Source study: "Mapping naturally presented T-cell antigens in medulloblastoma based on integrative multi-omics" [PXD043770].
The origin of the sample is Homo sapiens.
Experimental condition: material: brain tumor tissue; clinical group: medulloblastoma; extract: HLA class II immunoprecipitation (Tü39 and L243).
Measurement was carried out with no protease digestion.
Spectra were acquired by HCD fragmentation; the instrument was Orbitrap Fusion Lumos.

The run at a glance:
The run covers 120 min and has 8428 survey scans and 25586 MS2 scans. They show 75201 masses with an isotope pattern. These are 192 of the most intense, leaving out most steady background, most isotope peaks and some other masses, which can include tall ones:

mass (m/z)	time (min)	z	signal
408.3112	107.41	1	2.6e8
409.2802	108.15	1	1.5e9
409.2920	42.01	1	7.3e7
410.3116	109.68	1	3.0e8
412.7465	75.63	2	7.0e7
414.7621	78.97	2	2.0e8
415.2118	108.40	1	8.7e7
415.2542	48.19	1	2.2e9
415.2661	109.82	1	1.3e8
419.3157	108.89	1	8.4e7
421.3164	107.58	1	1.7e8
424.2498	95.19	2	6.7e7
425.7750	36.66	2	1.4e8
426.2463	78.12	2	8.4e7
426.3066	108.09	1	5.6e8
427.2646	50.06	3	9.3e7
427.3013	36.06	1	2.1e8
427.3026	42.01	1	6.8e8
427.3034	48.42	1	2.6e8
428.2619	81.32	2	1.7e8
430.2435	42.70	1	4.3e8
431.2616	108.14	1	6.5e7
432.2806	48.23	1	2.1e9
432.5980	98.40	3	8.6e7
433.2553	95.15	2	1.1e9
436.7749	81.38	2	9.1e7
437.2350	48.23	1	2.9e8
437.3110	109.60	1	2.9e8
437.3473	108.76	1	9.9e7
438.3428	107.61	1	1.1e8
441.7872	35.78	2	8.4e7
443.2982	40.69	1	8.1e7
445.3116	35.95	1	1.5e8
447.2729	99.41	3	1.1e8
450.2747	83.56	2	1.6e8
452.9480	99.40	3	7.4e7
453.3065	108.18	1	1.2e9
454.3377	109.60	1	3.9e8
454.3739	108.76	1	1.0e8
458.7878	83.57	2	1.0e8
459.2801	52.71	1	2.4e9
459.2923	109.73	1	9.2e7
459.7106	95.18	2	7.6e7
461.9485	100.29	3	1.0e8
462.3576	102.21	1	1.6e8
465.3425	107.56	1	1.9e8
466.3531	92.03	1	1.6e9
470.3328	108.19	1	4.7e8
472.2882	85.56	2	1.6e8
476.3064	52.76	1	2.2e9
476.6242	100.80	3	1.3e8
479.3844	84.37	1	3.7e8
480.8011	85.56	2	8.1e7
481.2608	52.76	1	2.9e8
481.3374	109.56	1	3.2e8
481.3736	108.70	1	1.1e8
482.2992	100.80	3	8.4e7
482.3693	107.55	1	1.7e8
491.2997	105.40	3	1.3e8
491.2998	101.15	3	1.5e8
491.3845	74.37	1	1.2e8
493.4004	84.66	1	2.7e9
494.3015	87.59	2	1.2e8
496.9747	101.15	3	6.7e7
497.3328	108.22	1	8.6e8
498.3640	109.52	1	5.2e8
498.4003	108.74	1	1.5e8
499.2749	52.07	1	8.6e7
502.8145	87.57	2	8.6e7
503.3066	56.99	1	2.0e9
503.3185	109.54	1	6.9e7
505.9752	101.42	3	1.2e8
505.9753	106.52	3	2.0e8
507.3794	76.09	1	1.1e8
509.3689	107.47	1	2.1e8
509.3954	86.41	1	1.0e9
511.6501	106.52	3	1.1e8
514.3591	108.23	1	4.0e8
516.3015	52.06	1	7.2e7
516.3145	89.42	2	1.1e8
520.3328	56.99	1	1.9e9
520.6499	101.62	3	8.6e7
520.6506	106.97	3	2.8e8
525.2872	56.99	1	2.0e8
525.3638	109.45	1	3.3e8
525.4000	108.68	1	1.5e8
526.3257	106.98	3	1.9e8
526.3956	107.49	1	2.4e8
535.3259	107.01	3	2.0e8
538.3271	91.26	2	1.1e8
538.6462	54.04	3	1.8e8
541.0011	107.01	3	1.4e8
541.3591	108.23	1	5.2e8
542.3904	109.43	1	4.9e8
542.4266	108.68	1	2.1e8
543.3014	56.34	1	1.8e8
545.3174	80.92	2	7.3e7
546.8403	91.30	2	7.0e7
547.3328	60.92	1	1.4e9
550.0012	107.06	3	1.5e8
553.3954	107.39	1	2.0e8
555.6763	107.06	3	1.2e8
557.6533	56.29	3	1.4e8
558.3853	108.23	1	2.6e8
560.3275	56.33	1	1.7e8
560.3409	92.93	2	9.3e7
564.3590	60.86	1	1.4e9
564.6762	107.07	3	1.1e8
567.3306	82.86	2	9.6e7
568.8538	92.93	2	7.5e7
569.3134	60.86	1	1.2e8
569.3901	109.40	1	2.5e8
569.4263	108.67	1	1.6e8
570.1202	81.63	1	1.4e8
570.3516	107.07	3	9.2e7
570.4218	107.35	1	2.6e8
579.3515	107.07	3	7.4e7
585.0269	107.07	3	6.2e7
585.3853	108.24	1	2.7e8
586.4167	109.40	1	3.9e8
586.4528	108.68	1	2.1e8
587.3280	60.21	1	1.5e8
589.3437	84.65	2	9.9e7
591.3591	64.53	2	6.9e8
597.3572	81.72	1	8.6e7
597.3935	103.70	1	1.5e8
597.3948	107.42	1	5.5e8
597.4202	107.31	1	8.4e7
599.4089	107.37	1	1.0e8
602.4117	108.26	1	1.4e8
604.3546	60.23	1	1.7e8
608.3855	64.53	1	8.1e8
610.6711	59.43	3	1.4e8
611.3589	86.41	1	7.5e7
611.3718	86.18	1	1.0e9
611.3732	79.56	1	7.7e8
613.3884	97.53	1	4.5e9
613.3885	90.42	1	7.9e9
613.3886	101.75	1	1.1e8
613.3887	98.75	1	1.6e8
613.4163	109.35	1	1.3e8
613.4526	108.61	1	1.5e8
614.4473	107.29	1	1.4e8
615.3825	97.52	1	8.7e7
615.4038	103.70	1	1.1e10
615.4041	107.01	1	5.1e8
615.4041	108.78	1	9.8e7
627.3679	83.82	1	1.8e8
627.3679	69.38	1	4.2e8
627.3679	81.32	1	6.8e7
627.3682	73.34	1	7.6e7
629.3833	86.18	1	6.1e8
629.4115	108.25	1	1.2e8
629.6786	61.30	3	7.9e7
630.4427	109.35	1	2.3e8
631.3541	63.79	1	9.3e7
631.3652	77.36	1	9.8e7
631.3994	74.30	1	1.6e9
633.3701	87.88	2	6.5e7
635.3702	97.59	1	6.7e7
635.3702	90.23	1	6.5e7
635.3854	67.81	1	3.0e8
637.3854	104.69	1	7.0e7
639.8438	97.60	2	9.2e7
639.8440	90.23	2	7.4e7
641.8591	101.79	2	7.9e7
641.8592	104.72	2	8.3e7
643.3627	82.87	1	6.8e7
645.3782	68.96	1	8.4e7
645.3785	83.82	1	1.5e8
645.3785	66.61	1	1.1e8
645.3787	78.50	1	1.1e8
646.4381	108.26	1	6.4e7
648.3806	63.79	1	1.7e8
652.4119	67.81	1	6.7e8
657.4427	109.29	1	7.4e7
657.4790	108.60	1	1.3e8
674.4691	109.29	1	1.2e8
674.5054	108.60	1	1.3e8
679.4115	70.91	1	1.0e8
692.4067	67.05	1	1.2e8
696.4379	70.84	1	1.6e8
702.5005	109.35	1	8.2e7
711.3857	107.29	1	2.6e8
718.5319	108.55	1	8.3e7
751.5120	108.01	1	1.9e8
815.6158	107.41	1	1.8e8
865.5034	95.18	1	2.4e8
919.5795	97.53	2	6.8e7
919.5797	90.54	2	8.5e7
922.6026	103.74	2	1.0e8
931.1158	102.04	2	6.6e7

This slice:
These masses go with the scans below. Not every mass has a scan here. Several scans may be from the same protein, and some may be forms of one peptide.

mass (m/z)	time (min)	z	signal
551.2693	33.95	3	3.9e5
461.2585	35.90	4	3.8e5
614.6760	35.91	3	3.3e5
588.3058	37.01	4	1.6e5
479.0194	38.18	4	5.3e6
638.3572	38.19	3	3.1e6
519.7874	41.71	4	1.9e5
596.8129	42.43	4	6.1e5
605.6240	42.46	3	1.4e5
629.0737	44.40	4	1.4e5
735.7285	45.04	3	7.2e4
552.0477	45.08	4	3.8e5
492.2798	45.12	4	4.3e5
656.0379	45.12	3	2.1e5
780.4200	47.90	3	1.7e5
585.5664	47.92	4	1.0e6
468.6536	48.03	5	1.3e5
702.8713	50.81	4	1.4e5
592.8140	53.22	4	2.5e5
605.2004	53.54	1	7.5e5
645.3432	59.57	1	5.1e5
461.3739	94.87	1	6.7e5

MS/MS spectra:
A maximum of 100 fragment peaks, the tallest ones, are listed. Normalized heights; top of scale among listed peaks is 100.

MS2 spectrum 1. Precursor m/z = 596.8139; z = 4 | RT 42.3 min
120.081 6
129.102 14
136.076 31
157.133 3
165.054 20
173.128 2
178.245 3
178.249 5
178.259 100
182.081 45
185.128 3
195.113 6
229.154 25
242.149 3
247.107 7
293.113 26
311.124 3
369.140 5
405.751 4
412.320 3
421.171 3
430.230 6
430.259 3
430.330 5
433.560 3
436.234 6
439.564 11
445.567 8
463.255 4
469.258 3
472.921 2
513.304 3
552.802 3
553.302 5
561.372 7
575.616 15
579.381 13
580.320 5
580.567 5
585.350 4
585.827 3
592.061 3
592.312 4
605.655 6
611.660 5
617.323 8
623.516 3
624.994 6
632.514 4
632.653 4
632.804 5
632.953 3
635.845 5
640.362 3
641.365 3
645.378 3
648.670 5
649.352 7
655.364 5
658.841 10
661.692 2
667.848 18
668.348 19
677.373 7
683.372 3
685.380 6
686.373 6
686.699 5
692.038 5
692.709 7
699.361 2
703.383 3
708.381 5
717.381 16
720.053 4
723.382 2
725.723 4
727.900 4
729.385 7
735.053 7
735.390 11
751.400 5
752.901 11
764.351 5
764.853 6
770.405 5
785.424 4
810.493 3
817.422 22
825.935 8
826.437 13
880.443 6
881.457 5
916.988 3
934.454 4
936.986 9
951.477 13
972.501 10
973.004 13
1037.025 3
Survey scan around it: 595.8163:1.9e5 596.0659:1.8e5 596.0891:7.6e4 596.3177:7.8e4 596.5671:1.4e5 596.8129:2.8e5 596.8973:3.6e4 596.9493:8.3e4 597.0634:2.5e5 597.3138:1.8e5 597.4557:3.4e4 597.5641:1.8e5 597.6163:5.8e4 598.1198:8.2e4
Ranking:
#1 VSRKNPKFM[Oxidation]ETVAEKALQEY 0.99
From: Clusterin (CLU, P10909)
Peak identities:
immonium F	120.08
immonium Y	136.08
y1	182.08
y2-H2O	293.11
y2	311.12
b7++	405.75
y3-H2O	421.17
b11+++	445.57
b9++	552.80
b9++ isotope	553.30
b5	585.35
prec-H2O++++	592.31
b16+++	611.66
b10++	617.32
b17+++	649.35
b11-H2O++	658.84
b11++	667.85
b11++ isotope	668.35
b18+++	692.04
b12-H2O++	708.38
b12++	717.38
b19+++	735.05
b19+++ isotope	735.39
y6	751.40
b13++	752.90
b7	810.49
b14++	817.42
y7	880.44
b16++	916.99
y8-NH3	934.45
y8	951.48

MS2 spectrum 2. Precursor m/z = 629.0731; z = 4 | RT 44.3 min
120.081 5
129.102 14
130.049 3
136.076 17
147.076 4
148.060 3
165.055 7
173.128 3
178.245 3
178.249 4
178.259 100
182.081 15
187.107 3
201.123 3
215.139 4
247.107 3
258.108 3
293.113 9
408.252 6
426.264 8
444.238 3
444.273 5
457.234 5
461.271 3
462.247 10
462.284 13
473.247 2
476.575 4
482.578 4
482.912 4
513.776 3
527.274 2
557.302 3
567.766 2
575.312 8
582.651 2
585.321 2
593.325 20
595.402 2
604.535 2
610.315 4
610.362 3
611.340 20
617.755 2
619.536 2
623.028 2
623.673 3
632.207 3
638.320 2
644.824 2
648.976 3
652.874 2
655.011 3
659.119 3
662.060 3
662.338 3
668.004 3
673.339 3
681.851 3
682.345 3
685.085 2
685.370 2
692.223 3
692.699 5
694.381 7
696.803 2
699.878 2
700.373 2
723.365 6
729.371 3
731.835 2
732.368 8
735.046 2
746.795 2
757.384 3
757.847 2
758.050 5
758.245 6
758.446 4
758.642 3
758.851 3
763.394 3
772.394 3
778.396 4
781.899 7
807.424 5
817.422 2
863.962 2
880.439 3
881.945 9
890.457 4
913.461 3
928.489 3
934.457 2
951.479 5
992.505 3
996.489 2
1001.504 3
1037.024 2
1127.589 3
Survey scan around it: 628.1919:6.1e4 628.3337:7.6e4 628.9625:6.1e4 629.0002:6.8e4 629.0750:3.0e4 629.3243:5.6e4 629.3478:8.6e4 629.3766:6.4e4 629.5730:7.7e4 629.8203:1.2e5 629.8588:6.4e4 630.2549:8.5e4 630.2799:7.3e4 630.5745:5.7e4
Compared with scan 1, this peptide measures about 129.04 Da heavier. Recurring here: that scan's y1, y7 and y8. Shifted by that mass, divided by the ion's charge: that scan's b10++ to 681.85 (b11++ here), b11++ to 732.37 (b12++ here), b12++ to 781.90 (b13++ here), b13++ to 817.42 (b14++ here), b14++ to 881.95 (b15++ here).
Ranking:
#1 EVSRKNPKFM[Oxidation]ETVAEKALQEY 0.90
From: Clusterin (CLU, P10909)
Peak identities:
immonium F	120.08
immonium Y	136.08
y1	182.08
a2	201.12
y2-H2O	293.11
b8-H2O++	461.27
b11-NH3++	673.34
b11++	681.85
b12-H2O++	723.37
b12++	732.37
b19+++	735.05
b13++	781.90
b14++	817.42
y7	880.44
b15++	881.95
y8-NH3	934.46
y8	951.48

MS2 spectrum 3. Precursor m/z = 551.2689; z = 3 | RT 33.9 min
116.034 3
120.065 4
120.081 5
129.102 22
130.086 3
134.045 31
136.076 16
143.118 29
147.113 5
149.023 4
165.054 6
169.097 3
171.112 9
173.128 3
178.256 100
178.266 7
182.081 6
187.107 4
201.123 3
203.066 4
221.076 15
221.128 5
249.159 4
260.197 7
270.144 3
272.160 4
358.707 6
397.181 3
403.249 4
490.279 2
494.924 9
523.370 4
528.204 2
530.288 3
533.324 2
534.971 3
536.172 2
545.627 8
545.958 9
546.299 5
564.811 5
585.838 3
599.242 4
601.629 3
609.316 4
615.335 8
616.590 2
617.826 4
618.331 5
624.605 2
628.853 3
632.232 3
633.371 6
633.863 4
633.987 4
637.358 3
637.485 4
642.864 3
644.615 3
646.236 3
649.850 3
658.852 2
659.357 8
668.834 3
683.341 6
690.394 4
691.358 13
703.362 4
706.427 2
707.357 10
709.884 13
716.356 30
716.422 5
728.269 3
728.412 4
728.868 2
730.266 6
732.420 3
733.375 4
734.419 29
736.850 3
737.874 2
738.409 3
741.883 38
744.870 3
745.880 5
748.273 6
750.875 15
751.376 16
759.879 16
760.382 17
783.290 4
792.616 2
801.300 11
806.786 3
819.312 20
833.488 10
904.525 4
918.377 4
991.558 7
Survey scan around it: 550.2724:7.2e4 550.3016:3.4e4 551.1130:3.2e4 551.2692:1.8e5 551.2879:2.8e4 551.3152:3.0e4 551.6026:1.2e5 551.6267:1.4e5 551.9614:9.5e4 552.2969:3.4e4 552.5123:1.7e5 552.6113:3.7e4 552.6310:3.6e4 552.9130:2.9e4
Ranking:
#1 YLRVTTVASHTSDSD 0.99
From: Clusterin (CLU, P10909)
Peak identities:
y1-H2O	116.03
y1	134.05
immonium Y	136.08
y2-H2O	203.07
y2	221.08
a2	249.16
int(TVA)	272.16
b6-H2O++	358.71
int(ASHT)	397.18
b10++	564.81
b11++	615.34
b5	633.37
b12-H2O++	649.85
b12++	658.85
a6	706.43
b13-H2O++	707.36
y7-H2O	730.27
b6	734.42
y14++	744.87
y7	748.27
b14-H2O++	750.88
b14-H2O++ isotope	751.38
b14++	759.88
b14++ isotope	760.38
y8-H2O	801.30
y8	819.31
b7	833.49
b8	904.53
y9	918.38
b9	991.56

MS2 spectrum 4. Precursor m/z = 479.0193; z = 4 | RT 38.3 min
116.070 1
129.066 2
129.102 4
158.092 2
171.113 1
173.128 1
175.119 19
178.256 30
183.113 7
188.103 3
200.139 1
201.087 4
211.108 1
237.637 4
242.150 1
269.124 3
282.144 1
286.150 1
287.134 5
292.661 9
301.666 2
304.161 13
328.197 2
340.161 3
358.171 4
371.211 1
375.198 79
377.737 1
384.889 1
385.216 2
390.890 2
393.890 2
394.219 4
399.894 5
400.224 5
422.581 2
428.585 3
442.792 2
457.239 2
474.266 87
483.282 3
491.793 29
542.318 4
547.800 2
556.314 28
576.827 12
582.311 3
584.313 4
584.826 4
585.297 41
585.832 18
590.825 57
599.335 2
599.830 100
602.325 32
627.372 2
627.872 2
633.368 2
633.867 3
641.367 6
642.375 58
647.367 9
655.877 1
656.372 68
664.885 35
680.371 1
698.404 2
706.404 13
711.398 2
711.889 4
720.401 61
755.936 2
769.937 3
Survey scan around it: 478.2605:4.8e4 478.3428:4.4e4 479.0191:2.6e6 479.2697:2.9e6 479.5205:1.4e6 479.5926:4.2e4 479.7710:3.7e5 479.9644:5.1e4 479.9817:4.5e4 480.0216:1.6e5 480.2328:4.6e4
Ranking:
#1 AKLRRELDESLQVAER 0.99
From: Clusterin (CLU, P10909)
Peak identities:
y1-NH3	158.09
int(VA)	171.11
y1	175.12
b2-NH3	183.11
y3++	188.10
b2	200.14
int(AE)	201.09
y4++	237.64
int(LQ)	242.15
y2-H2O	286.15
y2-NH3	287.13
y5-H2O++	292.66
y5++	301.67
y2	304.16
b8+++	328.20
y3-NH3	358.17
b9+++	371.21
y3	375.20
b6++	377.74
b10+++	400.22
y4-NH3	457.24
y4	474.27
b8-NH3++	483.28
b8++	491.79
b9-NH3++	547.80
b9++	556.31
y5-H2O	584.31
y5-NH3	585.30
b10-H2O++	590.83
b10++	599.83
y5	602.33
b11-H2O++	647.37
b11++	656.37
b12-H2O++	711.40
b12-NH3++	711.89
b12++	720.40
b13++	769.94

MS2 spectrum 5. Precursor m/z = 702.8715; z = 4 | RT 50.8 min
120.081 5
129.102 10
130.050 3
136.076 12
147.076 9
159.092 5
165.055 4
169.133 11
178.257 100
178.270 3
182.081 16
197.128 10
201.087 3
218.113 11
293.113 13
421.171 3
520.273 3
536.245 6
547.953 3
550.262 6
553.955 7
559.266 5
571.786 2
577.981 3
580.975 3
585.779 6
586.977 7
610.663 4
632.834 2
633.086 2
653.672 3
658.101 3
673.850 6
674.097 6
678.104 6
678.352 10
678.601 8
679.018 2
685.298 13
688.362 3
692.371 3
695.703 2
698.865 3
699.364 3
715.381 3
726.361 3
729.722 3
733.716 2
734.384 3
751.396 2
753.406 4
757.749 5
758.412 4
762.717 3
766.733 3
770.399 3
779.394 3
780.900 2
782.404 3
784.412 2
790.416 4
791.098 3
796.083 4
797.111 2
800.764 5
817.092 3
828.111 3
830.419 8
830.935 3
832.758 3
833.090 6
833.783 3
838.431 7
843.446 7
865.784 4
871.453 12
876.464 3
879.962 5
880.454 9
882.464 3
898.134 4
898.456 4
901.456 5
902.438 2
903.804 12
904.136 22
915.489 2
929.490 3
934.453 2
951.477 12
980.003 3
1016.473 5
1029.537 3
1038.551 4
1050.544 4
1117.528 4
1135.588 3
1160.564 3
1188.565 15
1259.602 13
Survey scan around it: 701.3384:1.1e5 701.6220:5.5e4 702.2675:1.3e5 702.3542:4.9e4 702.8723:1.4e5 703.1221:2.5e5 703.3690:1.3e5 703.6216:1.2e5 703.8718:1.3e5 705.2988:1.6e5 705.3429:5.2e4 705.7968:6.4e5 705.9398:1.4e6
Compared with scan 2, the neutral mass is about 295.19 Da heavier. Recurring here: that scan's y1 and y8. Shifted by that mass, divided by the ion's charge: that scan's b12++ to 879.96 (b15++ here), b13++ to 929.49 (b16++ here), b15++ to 1029.54 (b18++ here).
Ranking:
#1 VPVEVSRKNPKFM[Oxidation]ETVAEKALQEY 0.90
From: Clusterin (CLU, P10909)
Peak identities:
immonium F	120.08
immonium Y	136.08
a2	169.13
y1	182.08
b2	197.13
y2-H2O	293.11
y3-H2O	421.17
b15+++	586.98
y23++++	678.10
y23++++ isotope	678.35
y23++++ 2nd isotope	678.60
y6	751.40
y21+++	838.43
y22+++	871.45
b23+++	876.46
b15++	879.96
y23+++	903.80
y23+++ isotope	904.14
b16++	929.49
y8-NH3	934.45
y8	951.48
b18++	1029.54
y9	1050.54

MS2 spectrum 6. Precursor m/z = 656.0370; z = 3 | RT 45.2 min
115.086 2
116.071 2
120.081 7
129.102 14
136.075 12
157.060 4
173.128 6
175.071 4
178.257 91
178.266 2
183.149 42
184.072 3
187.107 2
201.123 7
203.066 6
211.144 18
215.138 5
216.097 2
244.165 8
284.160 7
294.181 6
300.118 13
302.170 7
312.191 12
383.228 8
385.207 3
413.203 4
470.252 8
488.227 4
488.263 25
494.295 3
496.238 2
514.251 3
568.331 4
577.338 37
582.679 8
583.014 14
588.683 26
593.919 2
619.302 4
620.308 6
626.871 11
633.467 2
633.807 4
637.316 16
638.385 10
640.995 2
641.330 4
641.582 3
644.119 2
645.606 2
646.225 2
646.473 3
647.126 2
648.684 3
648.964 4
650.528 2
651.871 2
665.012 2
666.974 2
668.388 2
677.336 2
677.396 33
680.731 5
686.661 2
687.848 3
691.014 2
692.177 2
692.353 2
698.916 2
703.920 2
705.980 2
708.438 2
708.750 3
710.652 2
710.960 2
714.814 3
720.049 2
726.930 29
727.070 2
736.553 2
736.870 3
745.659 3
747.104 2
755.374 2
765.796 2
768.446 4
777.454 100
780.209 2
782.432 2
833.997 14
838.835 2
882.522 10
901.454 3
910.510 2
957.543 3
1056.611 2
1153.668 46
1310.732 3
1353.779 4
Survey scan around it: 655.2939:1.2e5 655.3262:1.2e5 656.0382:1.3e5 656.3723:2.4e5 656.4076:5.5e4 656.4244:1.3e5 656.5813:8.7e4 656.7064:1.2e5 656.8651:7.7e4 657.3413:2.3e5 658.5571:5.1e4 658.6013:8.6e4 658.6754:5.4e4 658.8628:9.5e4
Ranking:
#1 SDPITVTVPVEVSRKNPK 0.99
From: Clusterin (CLU, P10909)
Peak identities:
y1-H2O	129.10
int(TV-CO)	173.13
a2	175.07
int(PI-CO)	183.15
int(VS)	187.11
int(TV)	201.12
b2	203.07
int(PI)	211.14
int(IT)	215.14
y2	244.17
int(TVT-H2O)	284.16
int(PIT-H2O)	294.18
b3	300.12
int(TVT)	302.17
int(PIT)	312.19
a4	385.21
b4	413.20
b5-H2O	496.24
b5	514.25
y10-H2O++	568.33
y10++	577.34
y16+++	588.68
y11++	626.87
y12-H2O++	668.39
y12++	677.40
y13++	726.93
y14-H2O++	768.45
y14++	777.45
y15++	834.00
y16++	882.52
y8	957.54
y9	1056.61
y10	1153.67
y12	1353.78

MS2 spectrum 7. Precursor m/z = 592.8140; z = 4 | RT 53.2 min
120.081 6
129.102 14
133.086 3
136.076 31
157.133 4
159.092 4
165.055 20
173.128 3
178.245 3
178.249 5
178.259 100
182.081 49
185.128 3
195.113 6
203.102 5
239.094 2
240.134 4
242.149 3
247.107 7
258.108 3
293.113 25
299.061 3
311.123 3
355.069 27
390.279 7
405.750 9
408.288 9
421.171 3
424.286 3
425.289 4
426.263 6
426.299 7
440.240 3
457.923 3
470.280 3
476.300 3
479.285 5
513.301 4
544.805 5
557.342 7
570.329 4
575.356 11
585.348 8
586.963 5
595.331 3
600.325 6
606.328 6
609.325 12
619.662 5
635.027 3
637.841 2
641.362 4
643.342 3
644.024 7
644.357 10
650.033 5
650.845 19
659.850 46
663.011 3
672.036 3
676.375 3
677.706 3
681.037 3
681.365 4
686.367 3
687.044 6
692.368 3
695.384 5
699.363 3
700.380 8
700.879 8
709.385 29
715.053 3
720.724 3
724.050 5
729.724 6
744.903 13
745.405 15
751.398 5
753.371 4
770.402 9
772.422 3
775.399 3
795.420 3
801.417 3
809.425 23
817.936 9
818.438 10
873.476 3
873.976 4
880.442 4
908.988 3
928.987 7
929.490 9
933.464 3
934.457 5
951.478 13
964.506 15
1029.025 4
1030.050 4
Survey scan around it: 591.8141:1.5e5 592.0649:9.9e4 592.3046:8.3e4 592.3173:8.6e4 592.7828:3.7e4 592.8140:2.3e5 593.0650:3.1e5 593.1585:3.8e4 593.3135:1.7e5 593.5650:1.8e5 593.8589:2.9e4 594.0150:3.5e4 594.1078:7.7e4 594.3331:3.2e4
Against scan 1, this peptide measures about 16.00 Da lighter. Recurring here: scan 1's b5, b7++, y1, y2, y6, y7 and y8. Shifted by that mass, divided by the ion's charge: that scan's b9++ to 544.81, b10++ to 609.33, b11++ to 659.85, b11+++ to 440.24, b12++ to 709.39.
Ranking:
#1 VSRKNPKFMETVAEKALQEY 0.99
From: Clusterin (CLU, P10909)
Peak identities:
immonium F	120.08
immonium Y	136.08
int(AL-CO)	157.13
y1	182.08
int(AL)	185.13
int(LQ)	242.15
int(QE)	258.11
y2-H2O	293.11
y2	311.12
b7++	405.75
y3-H2O	421.17
b11+++	440.24
b8-H2O++	470.28
b8++	479.29
b9++	544.81
b5	585.35
b10-H2O++	600.33
b16+++	606.33
b10++	609.33
b17+++	644.02
b17+++ isotope	644.36
b11-H2O++	650.85
b11++	659.85
b12-H2O++	700.38
b12-H2O++ isotope	700.88
b12++	709.39
b19+++	729.72
b13++	744.90
b13++ isotope	745.41
y6	751.40
b14++	809.43
b15++	873.48
b15++ isotope	873.98
y7	880.44
b16++	908.99
y8-H2O	933.46
y8-NH3	934.46
y8	951.48

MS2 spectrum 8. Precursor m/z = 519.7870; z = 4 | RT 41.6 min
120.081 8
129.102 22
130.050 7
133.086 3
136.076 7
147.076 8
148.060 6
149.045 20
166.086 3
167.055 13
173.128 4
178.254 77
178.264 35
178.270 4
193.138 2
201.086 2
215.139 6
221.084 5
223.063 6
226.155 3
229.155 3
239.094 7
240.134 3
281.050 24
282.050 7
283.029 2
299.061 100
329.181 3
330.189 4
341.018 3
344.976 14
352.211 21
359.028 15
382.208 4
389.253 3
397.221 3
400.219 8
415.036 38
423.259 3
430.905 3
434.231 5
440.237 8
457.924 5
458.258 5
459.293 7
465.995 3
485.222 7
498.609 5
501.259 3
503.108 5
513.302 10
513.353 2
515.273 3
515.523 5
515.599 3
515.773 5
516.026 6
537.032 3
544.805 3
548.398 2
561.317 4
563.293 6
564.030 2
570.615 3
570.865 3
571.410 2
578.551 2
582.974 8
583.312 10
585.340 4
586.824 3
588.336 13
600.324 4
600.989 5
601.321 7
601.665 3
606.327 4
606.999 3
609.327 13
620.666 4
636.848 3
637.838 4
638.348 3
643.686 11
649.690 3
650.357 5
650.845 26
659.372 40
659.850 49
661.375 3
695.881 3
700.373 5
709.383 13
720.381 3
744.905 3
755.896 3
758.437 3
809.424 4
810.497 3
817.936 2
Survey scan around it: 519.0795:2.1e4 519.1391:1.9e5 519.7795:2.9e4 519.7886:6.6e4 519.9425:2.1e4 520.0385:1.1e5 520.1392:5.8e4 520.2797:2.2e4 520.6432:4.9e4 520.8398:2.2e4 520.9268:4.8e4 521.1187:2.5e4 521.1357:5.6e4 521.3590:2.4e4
Compared with scan 7, this peptide measures about 292.11 Da lighter. The peaks in common include scan 7's b9++, b10++, b11++, b11+++, b12++, b13++, b14++ and b16+++. Shifted by that mass: scan 7's y6 to 459.29 (y4 here), y7 to 588.34 (y5 here), y8 to 659.37 (y6 here).
Ranking:
#1 VSRKNPKFMETVAEKALQ 0.99
From: Clusterin (CLU, P10909)
Peak identities:
immonium F	120.08
y1-NH3	130.05
y1	147.08
int(AEK)	329.18
y6++	330.19
int(AEKA)	400.22
b11+++	440.24
y4	459.29
b9++	544.81
b5	585.34
y5	588.34
b10-H2O++	600.32
b16+++	606.33
b10++	609.33
b11-H2O++	650.85
y6	659.37
b11++	659.85
b12-H2O++	700.37
b12++	709.38
b13++	744.91
y7	758.44
b14++	809.42
b7	810.50

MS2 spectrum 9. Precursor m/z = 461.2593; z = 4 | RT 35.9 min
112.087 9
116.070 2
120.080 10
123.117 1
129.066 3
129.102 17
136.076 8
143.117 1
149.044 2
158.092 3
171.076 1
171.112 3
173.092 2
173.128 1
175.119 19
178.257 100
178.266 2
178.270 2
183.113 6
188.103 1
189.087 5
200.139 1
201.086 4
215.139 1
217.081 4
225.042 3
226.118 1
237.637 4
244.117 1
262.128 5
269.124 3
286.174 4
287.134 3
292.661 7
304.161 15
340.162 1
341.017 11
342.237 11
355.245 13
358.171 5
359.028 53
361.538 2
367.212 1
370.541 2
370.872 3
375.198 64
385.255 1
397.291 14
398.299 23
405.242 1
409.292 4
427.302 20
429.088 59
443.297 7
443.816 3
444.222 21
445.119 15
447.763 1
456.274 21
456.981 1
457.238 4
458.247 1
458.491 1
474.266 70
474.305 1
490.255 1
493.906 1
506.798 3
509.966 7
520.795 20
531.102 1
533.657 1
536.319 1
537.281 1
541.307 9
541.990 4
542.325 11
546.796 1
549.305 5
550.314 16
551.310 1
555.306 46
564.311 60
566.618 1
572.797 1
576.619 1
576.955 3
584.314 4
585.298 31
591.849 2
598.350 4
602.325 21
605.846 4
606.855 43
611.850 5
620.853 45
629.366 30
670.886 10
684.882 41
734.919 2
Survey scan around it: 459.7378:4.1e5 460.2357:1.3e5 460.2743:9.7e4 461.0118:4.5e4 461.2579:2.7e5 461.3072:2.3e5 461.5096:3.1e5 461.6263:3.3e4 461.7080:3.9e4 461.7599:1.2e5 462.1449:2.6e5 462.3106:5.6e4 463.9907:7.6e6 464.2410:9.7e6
Against scan 4, the neutral mass is about 71.04 Da lighter. Recurring here: scan 4's y1, y2, y3, y3++, y4, y4++ and y5. Moved by the same mass, divided by the ion's charge: scan 4's b8++ to 456.27 (b7++ here), b9++ to 520.80 (b8++ here), b10++ to 564.31 (b9++ here), b11++ to 620.85 (b10++ here), b12++ to 684.88 (b11++ here).
Ranking:
#1 KLRRELDESLQVAER 0.99
From: Clusterin (CLU, P10909)
Peak identities:
immonium R-NH3	112.09
int(VA-CO)	143.12
y1-NH3	158.09
int(VA)	171.11
int(AE-CO)	173.09
y1	175.12
y3++	188.10
int(ES-CO)	189.09
int(AE)	201.09
int(ES)	217.08
y4++	237.64
y2-NH3	287.13
y5-H2O++	292.66
y2	304.16
y3-NH3	358.17
y3	375.20
b7-NH3++	447.76
b7++	456.27
y4-NH3	457.24
y4	474.27
b8++	520.80
b9-H2O++	555.31
b9++	564.31
y5-H2O	584.31
y5-NH3	585.30
y5	602.33
b10-H2O++	611.85
b10++	620.85
b11++	684.88

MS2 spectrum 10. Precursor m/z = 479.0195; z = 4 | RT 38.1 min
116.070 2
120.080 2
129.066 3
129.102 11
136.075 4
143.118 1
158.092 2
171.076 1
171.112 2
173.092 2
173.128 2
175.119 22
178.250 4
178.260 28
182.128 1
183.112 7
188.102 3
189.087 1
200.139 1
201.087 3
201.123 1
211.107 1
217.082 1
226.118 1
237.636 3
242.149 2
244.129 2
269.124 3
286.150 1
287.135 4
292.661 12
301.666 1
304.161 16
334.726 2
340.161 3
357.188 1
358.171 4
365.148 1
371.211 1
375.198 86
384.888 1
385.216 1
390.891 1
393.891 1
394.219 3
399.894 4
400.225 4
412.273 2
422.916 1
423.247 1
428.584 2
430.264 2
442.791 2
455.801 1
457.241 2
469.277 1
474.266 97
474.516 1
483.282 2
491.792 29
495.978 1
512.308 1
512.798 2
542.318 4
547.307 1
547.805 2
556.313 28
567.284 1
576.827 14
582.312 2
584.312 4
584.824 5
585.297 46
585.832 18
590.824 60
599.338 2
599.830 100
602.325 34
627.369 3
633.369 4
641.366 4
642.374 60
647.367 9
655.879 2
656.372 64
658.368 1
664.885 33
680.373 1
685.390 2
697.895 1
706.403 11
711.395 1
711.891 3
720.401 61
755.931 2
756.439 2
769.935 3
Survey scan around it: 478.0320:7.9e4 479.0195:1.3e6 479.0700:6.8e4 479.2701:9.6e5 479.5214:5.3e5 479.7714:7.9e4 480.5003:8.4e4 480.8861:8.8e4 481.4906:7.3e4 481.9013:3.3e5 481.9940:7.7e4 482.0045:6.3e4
Same precursor as scan 4 and at about the same time. The peaks in common include that scan's y1, y2, y3, y3++, y4, y4++, y5 and y5++.
Ranking:
#1 AKLRRELDESLQVAER 0.99
From: Clusterin (CLU, P10909)
Peak identities:
int(VA-CO)	143.12
y1-NH3	158.09
int(VA)	171.11
int(AE-CO)	173.09
int(SL-CO)	173.13
y1	175.12
b2-H2O	182.13
b2-NH3	183.11
y3++	188.10
int(ES-CO)	189.09
b2	200.14
int(AE)	201.09
int(SL)	201.12
int(ES)	217.08
y4++	237.64
int(LQ)	242.15
y2-H2O	286.15
y2-NH3	287.14
y5-H2O++	292.66
y5++	301.67
y2	304.16
y3-H2O	357.19
y3-NH3	358.17
b9+++	371.21
y3	375.20
b10+++	400.23
y4-NH3	457.24
y4	474.27
prec-H2O++++	474.52
b8-NH3++	483.28
b8++	491.79
b9-H2O++	547.31
b9-NH3++	547.81
b9++	556.31
y5-H2O	584.31
y5-NH3	585.30
b10-H2O++	590.82
b10++	599.83
y5	602.33
b11-H2O++	647.37
b11++	656.37
b12-H2O++	711.40
b12-NH3++	711.89
b12++	720.40
b13++	769.94

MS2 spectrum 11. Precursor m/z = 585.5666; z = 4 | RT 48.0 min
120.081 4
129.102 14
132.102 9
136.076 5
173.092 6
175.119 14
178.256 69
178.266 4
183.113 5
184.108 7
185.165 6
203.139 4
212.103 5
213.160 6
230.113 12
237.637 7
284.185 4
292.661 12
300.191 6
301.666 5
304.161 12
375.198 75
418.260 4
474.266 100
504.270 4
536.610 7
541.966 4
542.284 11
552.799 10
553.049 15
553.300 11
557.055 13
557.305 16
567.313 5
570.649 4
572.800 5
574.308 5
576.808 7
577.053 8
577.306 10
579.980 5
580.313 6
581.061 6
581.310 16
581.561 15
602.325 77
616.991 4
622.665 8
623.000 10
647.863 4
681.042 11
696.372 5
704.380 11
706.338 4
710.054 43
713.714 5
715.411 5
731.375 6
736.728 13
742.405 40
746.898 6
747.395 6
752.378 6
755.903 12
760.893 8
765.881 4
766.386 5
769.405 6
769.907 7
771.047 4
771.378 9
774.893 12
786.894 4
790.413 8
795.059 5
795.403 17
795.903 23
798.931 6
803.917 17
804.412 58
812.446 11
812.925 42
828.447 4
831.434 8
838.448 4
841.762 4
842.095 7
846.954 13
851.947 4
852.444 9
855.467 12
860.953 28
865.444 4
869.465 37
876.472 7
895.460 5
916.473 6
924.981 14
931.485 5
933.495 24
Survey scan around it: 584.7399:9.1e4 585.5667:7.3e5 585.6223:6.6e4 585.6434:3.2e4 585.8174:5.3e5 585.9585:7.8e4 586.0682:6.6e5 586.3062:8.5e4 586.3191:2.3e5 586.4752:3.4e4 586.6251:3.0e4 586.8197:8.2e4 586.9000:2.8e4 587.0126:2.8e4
Against scan 10, the neutral mass is about 426.19 Da heavier. Shared peaks include scan 10's y1, y2, y3, y4, y4++, y5 and y5++. Shifted by that mass, divided by the ion's charge: that scan's b9++ to 769.41 (b13++ here), b10++ to 812.93 (b14++ here), b10+++ to 542.28 (b14+++ here), b11++ to 869.47 (b15++ here), b12++ to 933.50 (b16++ here).
Ranking:
#1 NPSQAKLRRELDESLQVAER 0.99
From: Clusterin (CLU, P10909)
Peak identities:
y1	175.12
a2	184.11
b2	212.10
y4++	237.64
y5-H2O++	292.66
y5++	301.67
y2	304.16
y3	375.20
y4	474.27
b14+++	542.28
y19++++	557.06
y19++++ isotope	557.31
b15+++	579.98
b15+++ isotope	580.31
prec-H2O++++	581.06
prec-NH3++++	581.31
prec-NH3++++ isotope	581.56
y5	602.33
b16+++	622.67
b16+++ isotope	623.00
y17+++	681.04
b12-NH3++	696.37
y18+++	710.05
y6	715.41
y19+++	742.41
b13-NH3++	760.89
b13++	769.41
b13++ isotope	769.91
b14-H2O++	803.92
b14-NH3++	804.41
b14++	812.93
b15-NH3++	860.95
b15++	869.47
b16-NH3++	924.98
y8	931.49
b16++	933.50

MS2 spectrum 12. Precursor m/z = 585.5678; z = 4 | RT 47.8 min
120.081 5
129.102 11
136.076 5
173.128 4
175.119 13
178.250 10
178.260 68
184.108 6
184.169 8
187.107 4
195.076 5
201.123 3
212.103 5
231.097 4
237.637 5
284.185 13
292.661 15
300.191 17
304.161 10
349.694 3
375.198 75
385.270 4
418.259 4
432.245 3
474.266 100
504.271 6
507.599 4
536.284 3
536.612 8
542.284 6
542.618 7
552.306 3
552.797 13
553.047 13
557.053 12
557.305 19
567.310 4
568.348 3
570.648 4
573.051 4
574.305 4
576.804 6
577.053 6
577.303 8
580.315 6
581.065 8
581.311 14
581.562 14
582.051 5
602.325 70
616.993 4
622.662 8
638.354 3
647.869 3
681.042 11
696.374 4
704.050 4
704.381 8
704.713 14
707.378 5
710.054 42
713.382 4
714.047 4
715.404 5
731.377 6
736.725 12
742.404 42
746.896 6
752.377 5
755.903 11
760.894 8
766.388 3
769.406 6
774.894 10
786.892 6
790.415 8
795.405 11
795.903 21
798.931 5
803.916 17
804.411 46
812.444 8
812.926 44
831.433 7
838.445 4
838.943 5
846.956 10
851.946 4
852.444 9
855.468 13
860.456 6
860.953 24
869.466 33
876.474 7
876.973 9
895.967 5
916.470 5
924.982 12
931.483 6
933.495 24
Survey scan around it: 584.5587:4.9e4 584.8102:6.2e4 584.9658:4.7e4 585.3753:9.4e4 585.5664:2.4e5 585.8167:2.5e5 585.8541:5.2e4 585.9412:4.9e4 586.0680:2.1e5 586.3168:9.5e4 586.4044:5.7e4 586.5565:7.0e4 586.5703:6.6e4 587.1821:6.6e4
The same precursor as scan 11 and at about the same time. The peaks in common include scan 11's y4++, y5, y6, y8, y17+++, y18+++, y19+++ and y19++++.
Ranking:
#1 NPSQAKLRRELDESLQVAER 0.99
From: Clusterin (CLU, P10909)
Peak identities:
int(SL-CO)	173.13
y1	175.12
a2	184.11
b2-NH3	195.08
int(SL)	201.12
b2	212.10
y4++	237.64
y5-H2O++	292.66
y2	304.16
y6-NH3++	349.69
y3	375.20
y4	474.27
b14+++	542.28
b14+++ isotope	542.62
y19++++	557.05
y19++++ isotope	557.31
prec-H2O++++	581.07
prec-NH3++++	581.31
prec-NH3++++ isotope	581.56
y5	602.33
b16+++	622.66
y16+++	638.35
y17+++	681.04
b12-NH3++	696.37
y18+++	710.05
y6	715.40
y19+++	742.40
b13-NH3++	760.89
b13++	769.41
b14-H2O++	803.92
b14-NH3++	804.41
b14++	812.93
b15-H2O++	860.46
b15-NH3++	860.95
b15++	869.47
b16-NH3++	924.98
y8	931.48
b16++	933.50

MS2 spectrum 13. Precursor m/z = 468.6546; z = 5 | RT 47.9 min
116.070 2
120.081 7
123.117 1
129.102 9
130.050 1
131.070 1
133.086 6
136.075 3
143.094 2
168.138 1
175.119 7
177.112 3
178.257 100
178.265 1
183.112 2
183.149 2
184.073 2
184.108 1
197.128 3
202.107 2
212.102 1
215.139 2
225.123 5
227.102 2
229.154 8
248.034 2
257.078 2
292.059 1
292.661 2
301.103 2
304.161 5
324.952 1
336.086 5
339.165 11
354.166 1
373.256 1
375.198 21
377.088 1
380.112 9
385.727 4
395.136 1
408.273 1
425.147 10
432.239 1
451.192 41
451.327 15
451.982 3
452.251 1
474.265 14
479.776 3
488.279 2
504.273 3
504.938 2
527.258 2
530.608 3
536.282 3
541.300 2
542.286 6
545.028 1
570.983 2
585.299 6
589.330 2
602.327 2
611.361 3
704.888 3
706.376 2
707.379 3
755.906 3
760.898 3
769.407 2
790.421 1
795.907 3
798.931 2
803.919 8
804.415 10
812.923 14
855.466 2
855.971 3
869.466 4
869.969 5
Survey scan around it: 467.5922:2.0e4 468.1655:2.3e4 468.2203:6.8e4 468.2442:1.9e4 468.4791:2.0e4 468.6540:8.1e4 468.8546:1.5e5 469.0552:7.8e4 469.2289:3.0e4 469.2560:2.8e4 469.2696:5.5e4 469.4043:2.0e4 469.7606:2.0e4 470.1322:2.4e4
Same neutral mass as scan 11, in a different charge state and at about the same time. Shared peaks include that scan's b14++, b14+++, b15++, y1, y2, y3, y4 and y5.
Ranking:
#1 NPSQAKLRRELDESLQVAER 0.90
From: Clusterin (CLU, P10909)
Peak identities:
y1	175.12
a2	184.11
b2	212.10
y5-H2O++	292.66
y2	304.16
y3	375.20
y4	474.27
b14+++	542.29
y5-NH3	585.30
y5	602.33
b12++	704.89
b13-NH3++	760.90
b13++	769.41
b14-H2O++	803.92
b14-NH3++	804.42
b14++	812.92
b15++	869.47
b15++ isotope	869.97

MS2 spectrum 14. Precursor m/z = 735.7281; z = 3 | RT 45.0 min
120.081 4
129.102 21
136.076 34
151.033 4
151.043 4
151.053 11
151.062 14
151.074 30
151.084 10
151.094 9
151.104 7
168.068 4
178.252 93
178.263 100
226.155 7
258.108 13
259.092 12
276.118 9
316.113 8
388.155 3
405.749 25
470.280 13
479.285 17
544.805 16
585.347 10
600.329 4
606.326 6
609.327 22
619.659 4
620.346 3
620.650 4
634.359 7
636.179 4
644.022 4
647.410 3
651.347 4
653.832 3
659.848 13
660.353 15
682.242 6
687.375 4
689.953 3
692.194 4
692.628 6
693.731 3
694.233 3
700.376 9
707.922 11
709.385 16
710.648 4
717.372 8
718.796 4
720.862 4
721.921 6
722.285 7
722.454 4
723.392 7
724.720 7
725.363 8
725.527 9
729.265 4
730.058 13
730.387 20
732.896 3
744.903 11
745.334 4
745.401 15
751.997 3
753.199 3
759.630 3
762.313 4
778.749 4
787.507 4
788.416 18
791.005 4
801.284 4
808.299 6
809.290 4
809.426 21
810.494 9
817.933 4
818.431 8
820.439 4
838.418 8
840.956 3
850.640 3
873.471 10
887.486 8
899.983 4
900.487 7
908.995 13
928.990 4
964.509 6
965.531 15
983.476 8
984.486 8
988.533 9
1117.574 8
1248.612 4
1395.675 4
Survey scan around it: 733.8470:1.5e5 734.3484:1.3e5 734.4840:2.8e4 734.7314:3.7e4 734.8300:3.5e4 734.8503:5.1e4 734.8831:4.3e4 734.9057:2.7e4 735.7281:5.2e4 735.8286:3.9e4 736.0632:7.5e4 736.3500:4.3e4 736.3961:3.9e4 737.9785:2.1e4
Against scan 8, this peptide measures about 129.04 Da heavier. Shared peaks include scan 8's b5, b7, b9++, b10++, b11++, b12++, b13++ and b14++. Moved by the same mass: scan 8's y1 to 276.12 (y2 here), y5 to 717.37 (y6 here), y6 to 788.42 (y7 here), y7 to 887.49 (y8 here).
Ranking:
#1 VSRKNPKFMETVAEKALQE 0.99
From: Clusterin (CLU, P10909)
Peak identities:
immonium F	120.08
y2-H2O	258.11
y2-NH3	259.09
y2	276.12
b7++	405.75
b8-H2O++	470.28
b8++	479.29
b9++	544.81
b5	585.35
b10++	609.33
b11++	659.85
b11++ isotope	660.35
b12-H2O++	700.38
b12++	709.39
y6	717.37
prec-NH3+++	730.06
prec-NH3+++ isotope	730.39
b13++	744.90
b13++ isotope	745.40
y7	788.42
b14++	809.43
b7	810.49
b15++	873.47
y8	887.49
b16-H2O++	899.98
b16-H2O++ isotope	900.49
b16++	909.00
b17++	965.53
y9	988.53
y10	1117.57
y11	1248.61
y12	1395.68

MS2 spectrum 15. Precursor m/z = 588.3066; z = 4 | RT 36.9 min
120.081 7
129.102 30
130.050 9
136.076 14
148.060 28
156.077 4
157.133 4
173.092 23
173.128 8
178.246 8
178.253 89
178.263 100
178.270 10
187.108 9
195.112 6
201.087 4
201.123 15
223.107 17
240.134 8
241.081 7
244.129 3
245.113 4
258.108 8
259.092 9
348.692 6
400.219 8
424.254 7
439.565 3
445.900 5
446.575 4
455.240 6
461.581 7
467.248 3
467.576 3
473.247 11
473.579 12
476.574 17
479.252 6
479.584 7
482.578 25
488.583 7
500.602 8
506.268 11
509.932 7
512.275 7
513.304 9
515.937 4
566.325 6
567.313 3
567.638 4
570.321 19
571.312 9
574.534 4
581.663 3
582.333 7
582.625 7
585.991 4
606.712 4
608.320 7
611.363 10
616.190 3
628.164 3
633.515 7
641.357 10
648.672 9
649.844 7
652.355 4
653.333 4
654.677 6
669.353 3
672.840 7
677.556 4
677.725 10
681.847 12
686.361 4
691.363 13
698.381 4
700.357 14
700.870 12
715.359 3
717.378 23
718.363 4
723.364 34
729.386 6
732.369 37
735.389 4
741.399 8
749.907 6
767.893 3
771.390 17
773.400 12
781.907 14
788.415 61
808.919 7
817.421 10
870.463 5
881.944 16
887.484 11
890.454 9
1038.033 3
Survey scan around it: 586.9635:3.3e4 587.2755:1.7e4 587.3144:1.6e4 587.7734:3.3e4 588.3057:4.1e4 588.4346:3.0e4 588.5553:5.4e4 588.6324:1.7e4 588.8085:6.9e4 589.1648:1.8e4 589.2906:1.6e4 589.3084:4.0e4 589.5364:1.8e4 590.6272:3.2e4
Against scan 2, this peptide measures about 163.07 Da lighter. The peaks in common include that scan's b11++, b12++, b13++, b14++ and b15++. Moved by the same mass: that scan's y7 to 717.38 (y6 here), y8 to 788.42 (y7 here).
Ranking:
#1 EVSRKNPKFM[Oxidation]ETVAEKALQE 0.90
From: Clusterin (CLU, P10909)
Peak identities:
immonium F	120.08
y1-H2O	130.05
y1	148.06
a2	201.12
y2-H2O	258.11
y2-NH3	259.09
b6-H2O++	348.69
int(AEKA)	400.22
b12+++	488.58
y5-H2O	570.32
y5-NH3	571.31
b5-H2O	582.33
b10-H2O++	608.32
b17+++	654.68
b11-H2O++	672.84
b11++	681.85
y6-NH3	700.36
y6	717.38
b12-H2O++	723.36
b12++	732.37
y7-NH3	771.39
b13-NH3++	773.40
b13++	781.91
y7	788.42
b14-NH3++	808.92
b14++	817.42
y8-NH3	870.46
b15++	881.94
y8	887.48

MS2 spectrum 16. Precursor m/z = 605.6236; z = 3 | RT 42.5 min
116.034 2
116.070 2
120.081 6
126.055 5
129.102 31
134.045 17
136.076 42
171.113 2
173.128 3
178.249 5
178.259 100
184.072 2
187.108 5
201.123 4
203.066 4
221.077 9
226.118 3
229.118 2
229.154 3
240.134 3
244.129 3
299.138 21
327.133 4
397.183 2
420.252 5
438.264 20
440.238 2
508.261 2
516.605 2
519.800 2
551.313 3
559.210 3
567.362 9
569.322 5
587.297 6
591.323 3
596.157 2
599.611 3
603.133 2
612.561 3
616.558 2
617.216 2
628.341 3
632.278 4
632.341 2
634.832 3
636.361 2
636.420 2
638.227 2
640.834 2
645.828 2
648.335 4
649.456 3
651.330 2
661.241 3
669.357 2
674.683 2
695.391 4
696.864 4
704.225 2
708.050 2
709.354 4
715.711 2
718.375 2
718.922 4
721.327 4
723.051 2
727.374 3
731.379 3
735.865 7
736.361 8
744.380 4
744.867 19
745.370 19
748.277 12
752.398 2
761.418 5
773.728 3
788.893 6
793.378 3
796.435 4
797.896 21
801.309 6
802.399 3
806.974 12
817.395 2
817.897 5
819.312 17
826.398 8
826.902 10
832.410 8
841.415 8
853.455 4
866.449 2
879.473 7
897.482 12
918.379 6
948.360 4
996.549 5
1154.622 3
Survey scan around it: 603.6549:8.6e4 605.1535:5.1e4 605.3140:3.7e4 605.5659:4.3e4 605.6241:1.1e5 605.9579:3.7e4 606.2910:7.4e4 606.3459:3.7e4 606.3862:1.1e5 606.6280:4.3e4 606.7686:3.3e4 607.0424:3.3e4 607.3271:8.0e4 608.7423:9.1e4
Relative to scan 3, the neutral mass is about 163.06 Da heavier. Shared peaks include that scan's y1, y2, y7, y8, y9 and y14++. Moved by the same mass, divided by the ion's charge: scan 3's b5 to 796.44 (b6 here), b6 to 897.48 (b7 here), b7 to 996.55 (b8 here), b9 to 1154.62 (b10 here), b11++ to 696.86 (b12++ here).
Ranking:
#1 YYLRVTTVASHTSDSD 0.99
From: Clusterin (CLU, P10909)
Peak identities:
y1-H2O	116.03
y1	134.05
immonium Y	136.08
int(VA)	171.11
int(VT-CO)	173.13
int(VT)	201.12
y2-H2O	203.07
y2	221.08
a2	299.14
b2	327.13
int(ASHT)	397.18
b7-H2O++	440.24
y6	661.24
b5	695.39
b12++	696.86
b13-H2O++	731.38
y14-H2O++	735.87
y14-NH3++	736.36
y14++	744.87
y14++ isotope	745.37
y7	748.28
b14-H2O++	788.89
b6	796.44
b14++	797.90
y15-H2O++	817.40
y8	819.31
y15++	826.40
y15++ isotope	826.90
b15-H2O++	832.41
b15++	841.42
b7-H2O	879.47
b7	897.48
y9	918.38
b8	996.55
b10	1154.62

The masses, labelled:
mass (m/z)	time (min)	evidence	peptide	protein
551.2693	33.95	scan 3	YLRVTTVASHTSDSD	CLU
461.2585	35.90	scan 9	KLRRELDESLQVAER	CLU
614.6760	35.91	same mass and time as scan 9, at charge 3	KLRRELDESLQVAER	CLU
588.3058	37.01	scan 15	EVSRKNPKFM[Oxidation]ETVAEKALQE	CLU
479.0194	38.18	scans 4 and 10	AKLRRELDESLQVAER	CLU
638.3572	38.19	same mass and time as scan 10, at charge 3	AKLRRELDESLQVAER	CLU
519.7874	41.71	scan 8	VSRKNPKFMETVAEKALQ	CLU
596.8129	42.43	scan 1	VSRKNPKFM[Oxidation]ETVAEKALQEY	CLU
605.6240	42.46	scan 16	YYLRVTTVASHTSDSD	CLU
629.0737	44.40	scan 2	EVSRKNPKFM[Oxidation]ETVAEKALQEY	CLU
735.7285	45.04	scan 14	VSRKNPKFMETVAEKALQE	CLU
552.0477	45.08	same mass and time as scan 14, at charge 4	VSRKNPKFMETVAEKALQE	CLU
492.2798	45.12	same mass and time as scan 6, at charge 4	SDPITVTVPVEVSRKNPK	CLU
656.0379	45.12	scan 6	SDPITVTVPVEVSRKNPK	CLU
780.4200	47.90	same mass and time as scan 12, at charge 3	NPSQAKLRRELDESLQVAER	CLU
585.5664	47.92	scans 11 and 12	NPSQAKLRRELDESLQVAER	CLU
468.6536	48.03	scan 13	NPSQAKLRRELDESLQVAER	CLU
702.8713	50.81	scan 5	VPVEVSRKNPKFM[Oxidation]ETVAEKALQEY	CLU
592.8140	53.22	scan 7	VSRKNPKFMETVAEKALQEY	CLU
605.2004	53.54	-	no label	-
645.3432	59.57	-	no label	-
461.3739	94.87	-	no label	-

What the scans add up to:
- Scans 1, 2, 3, 4, 5, 6, 7, 8, 9, 10, 11, 12, 13, 14, 15 and 16: 12 peptides of Clusterin (CLU, P10909). These scans cover residues 317-336, 382-397 and 412-442 of its 449 residues.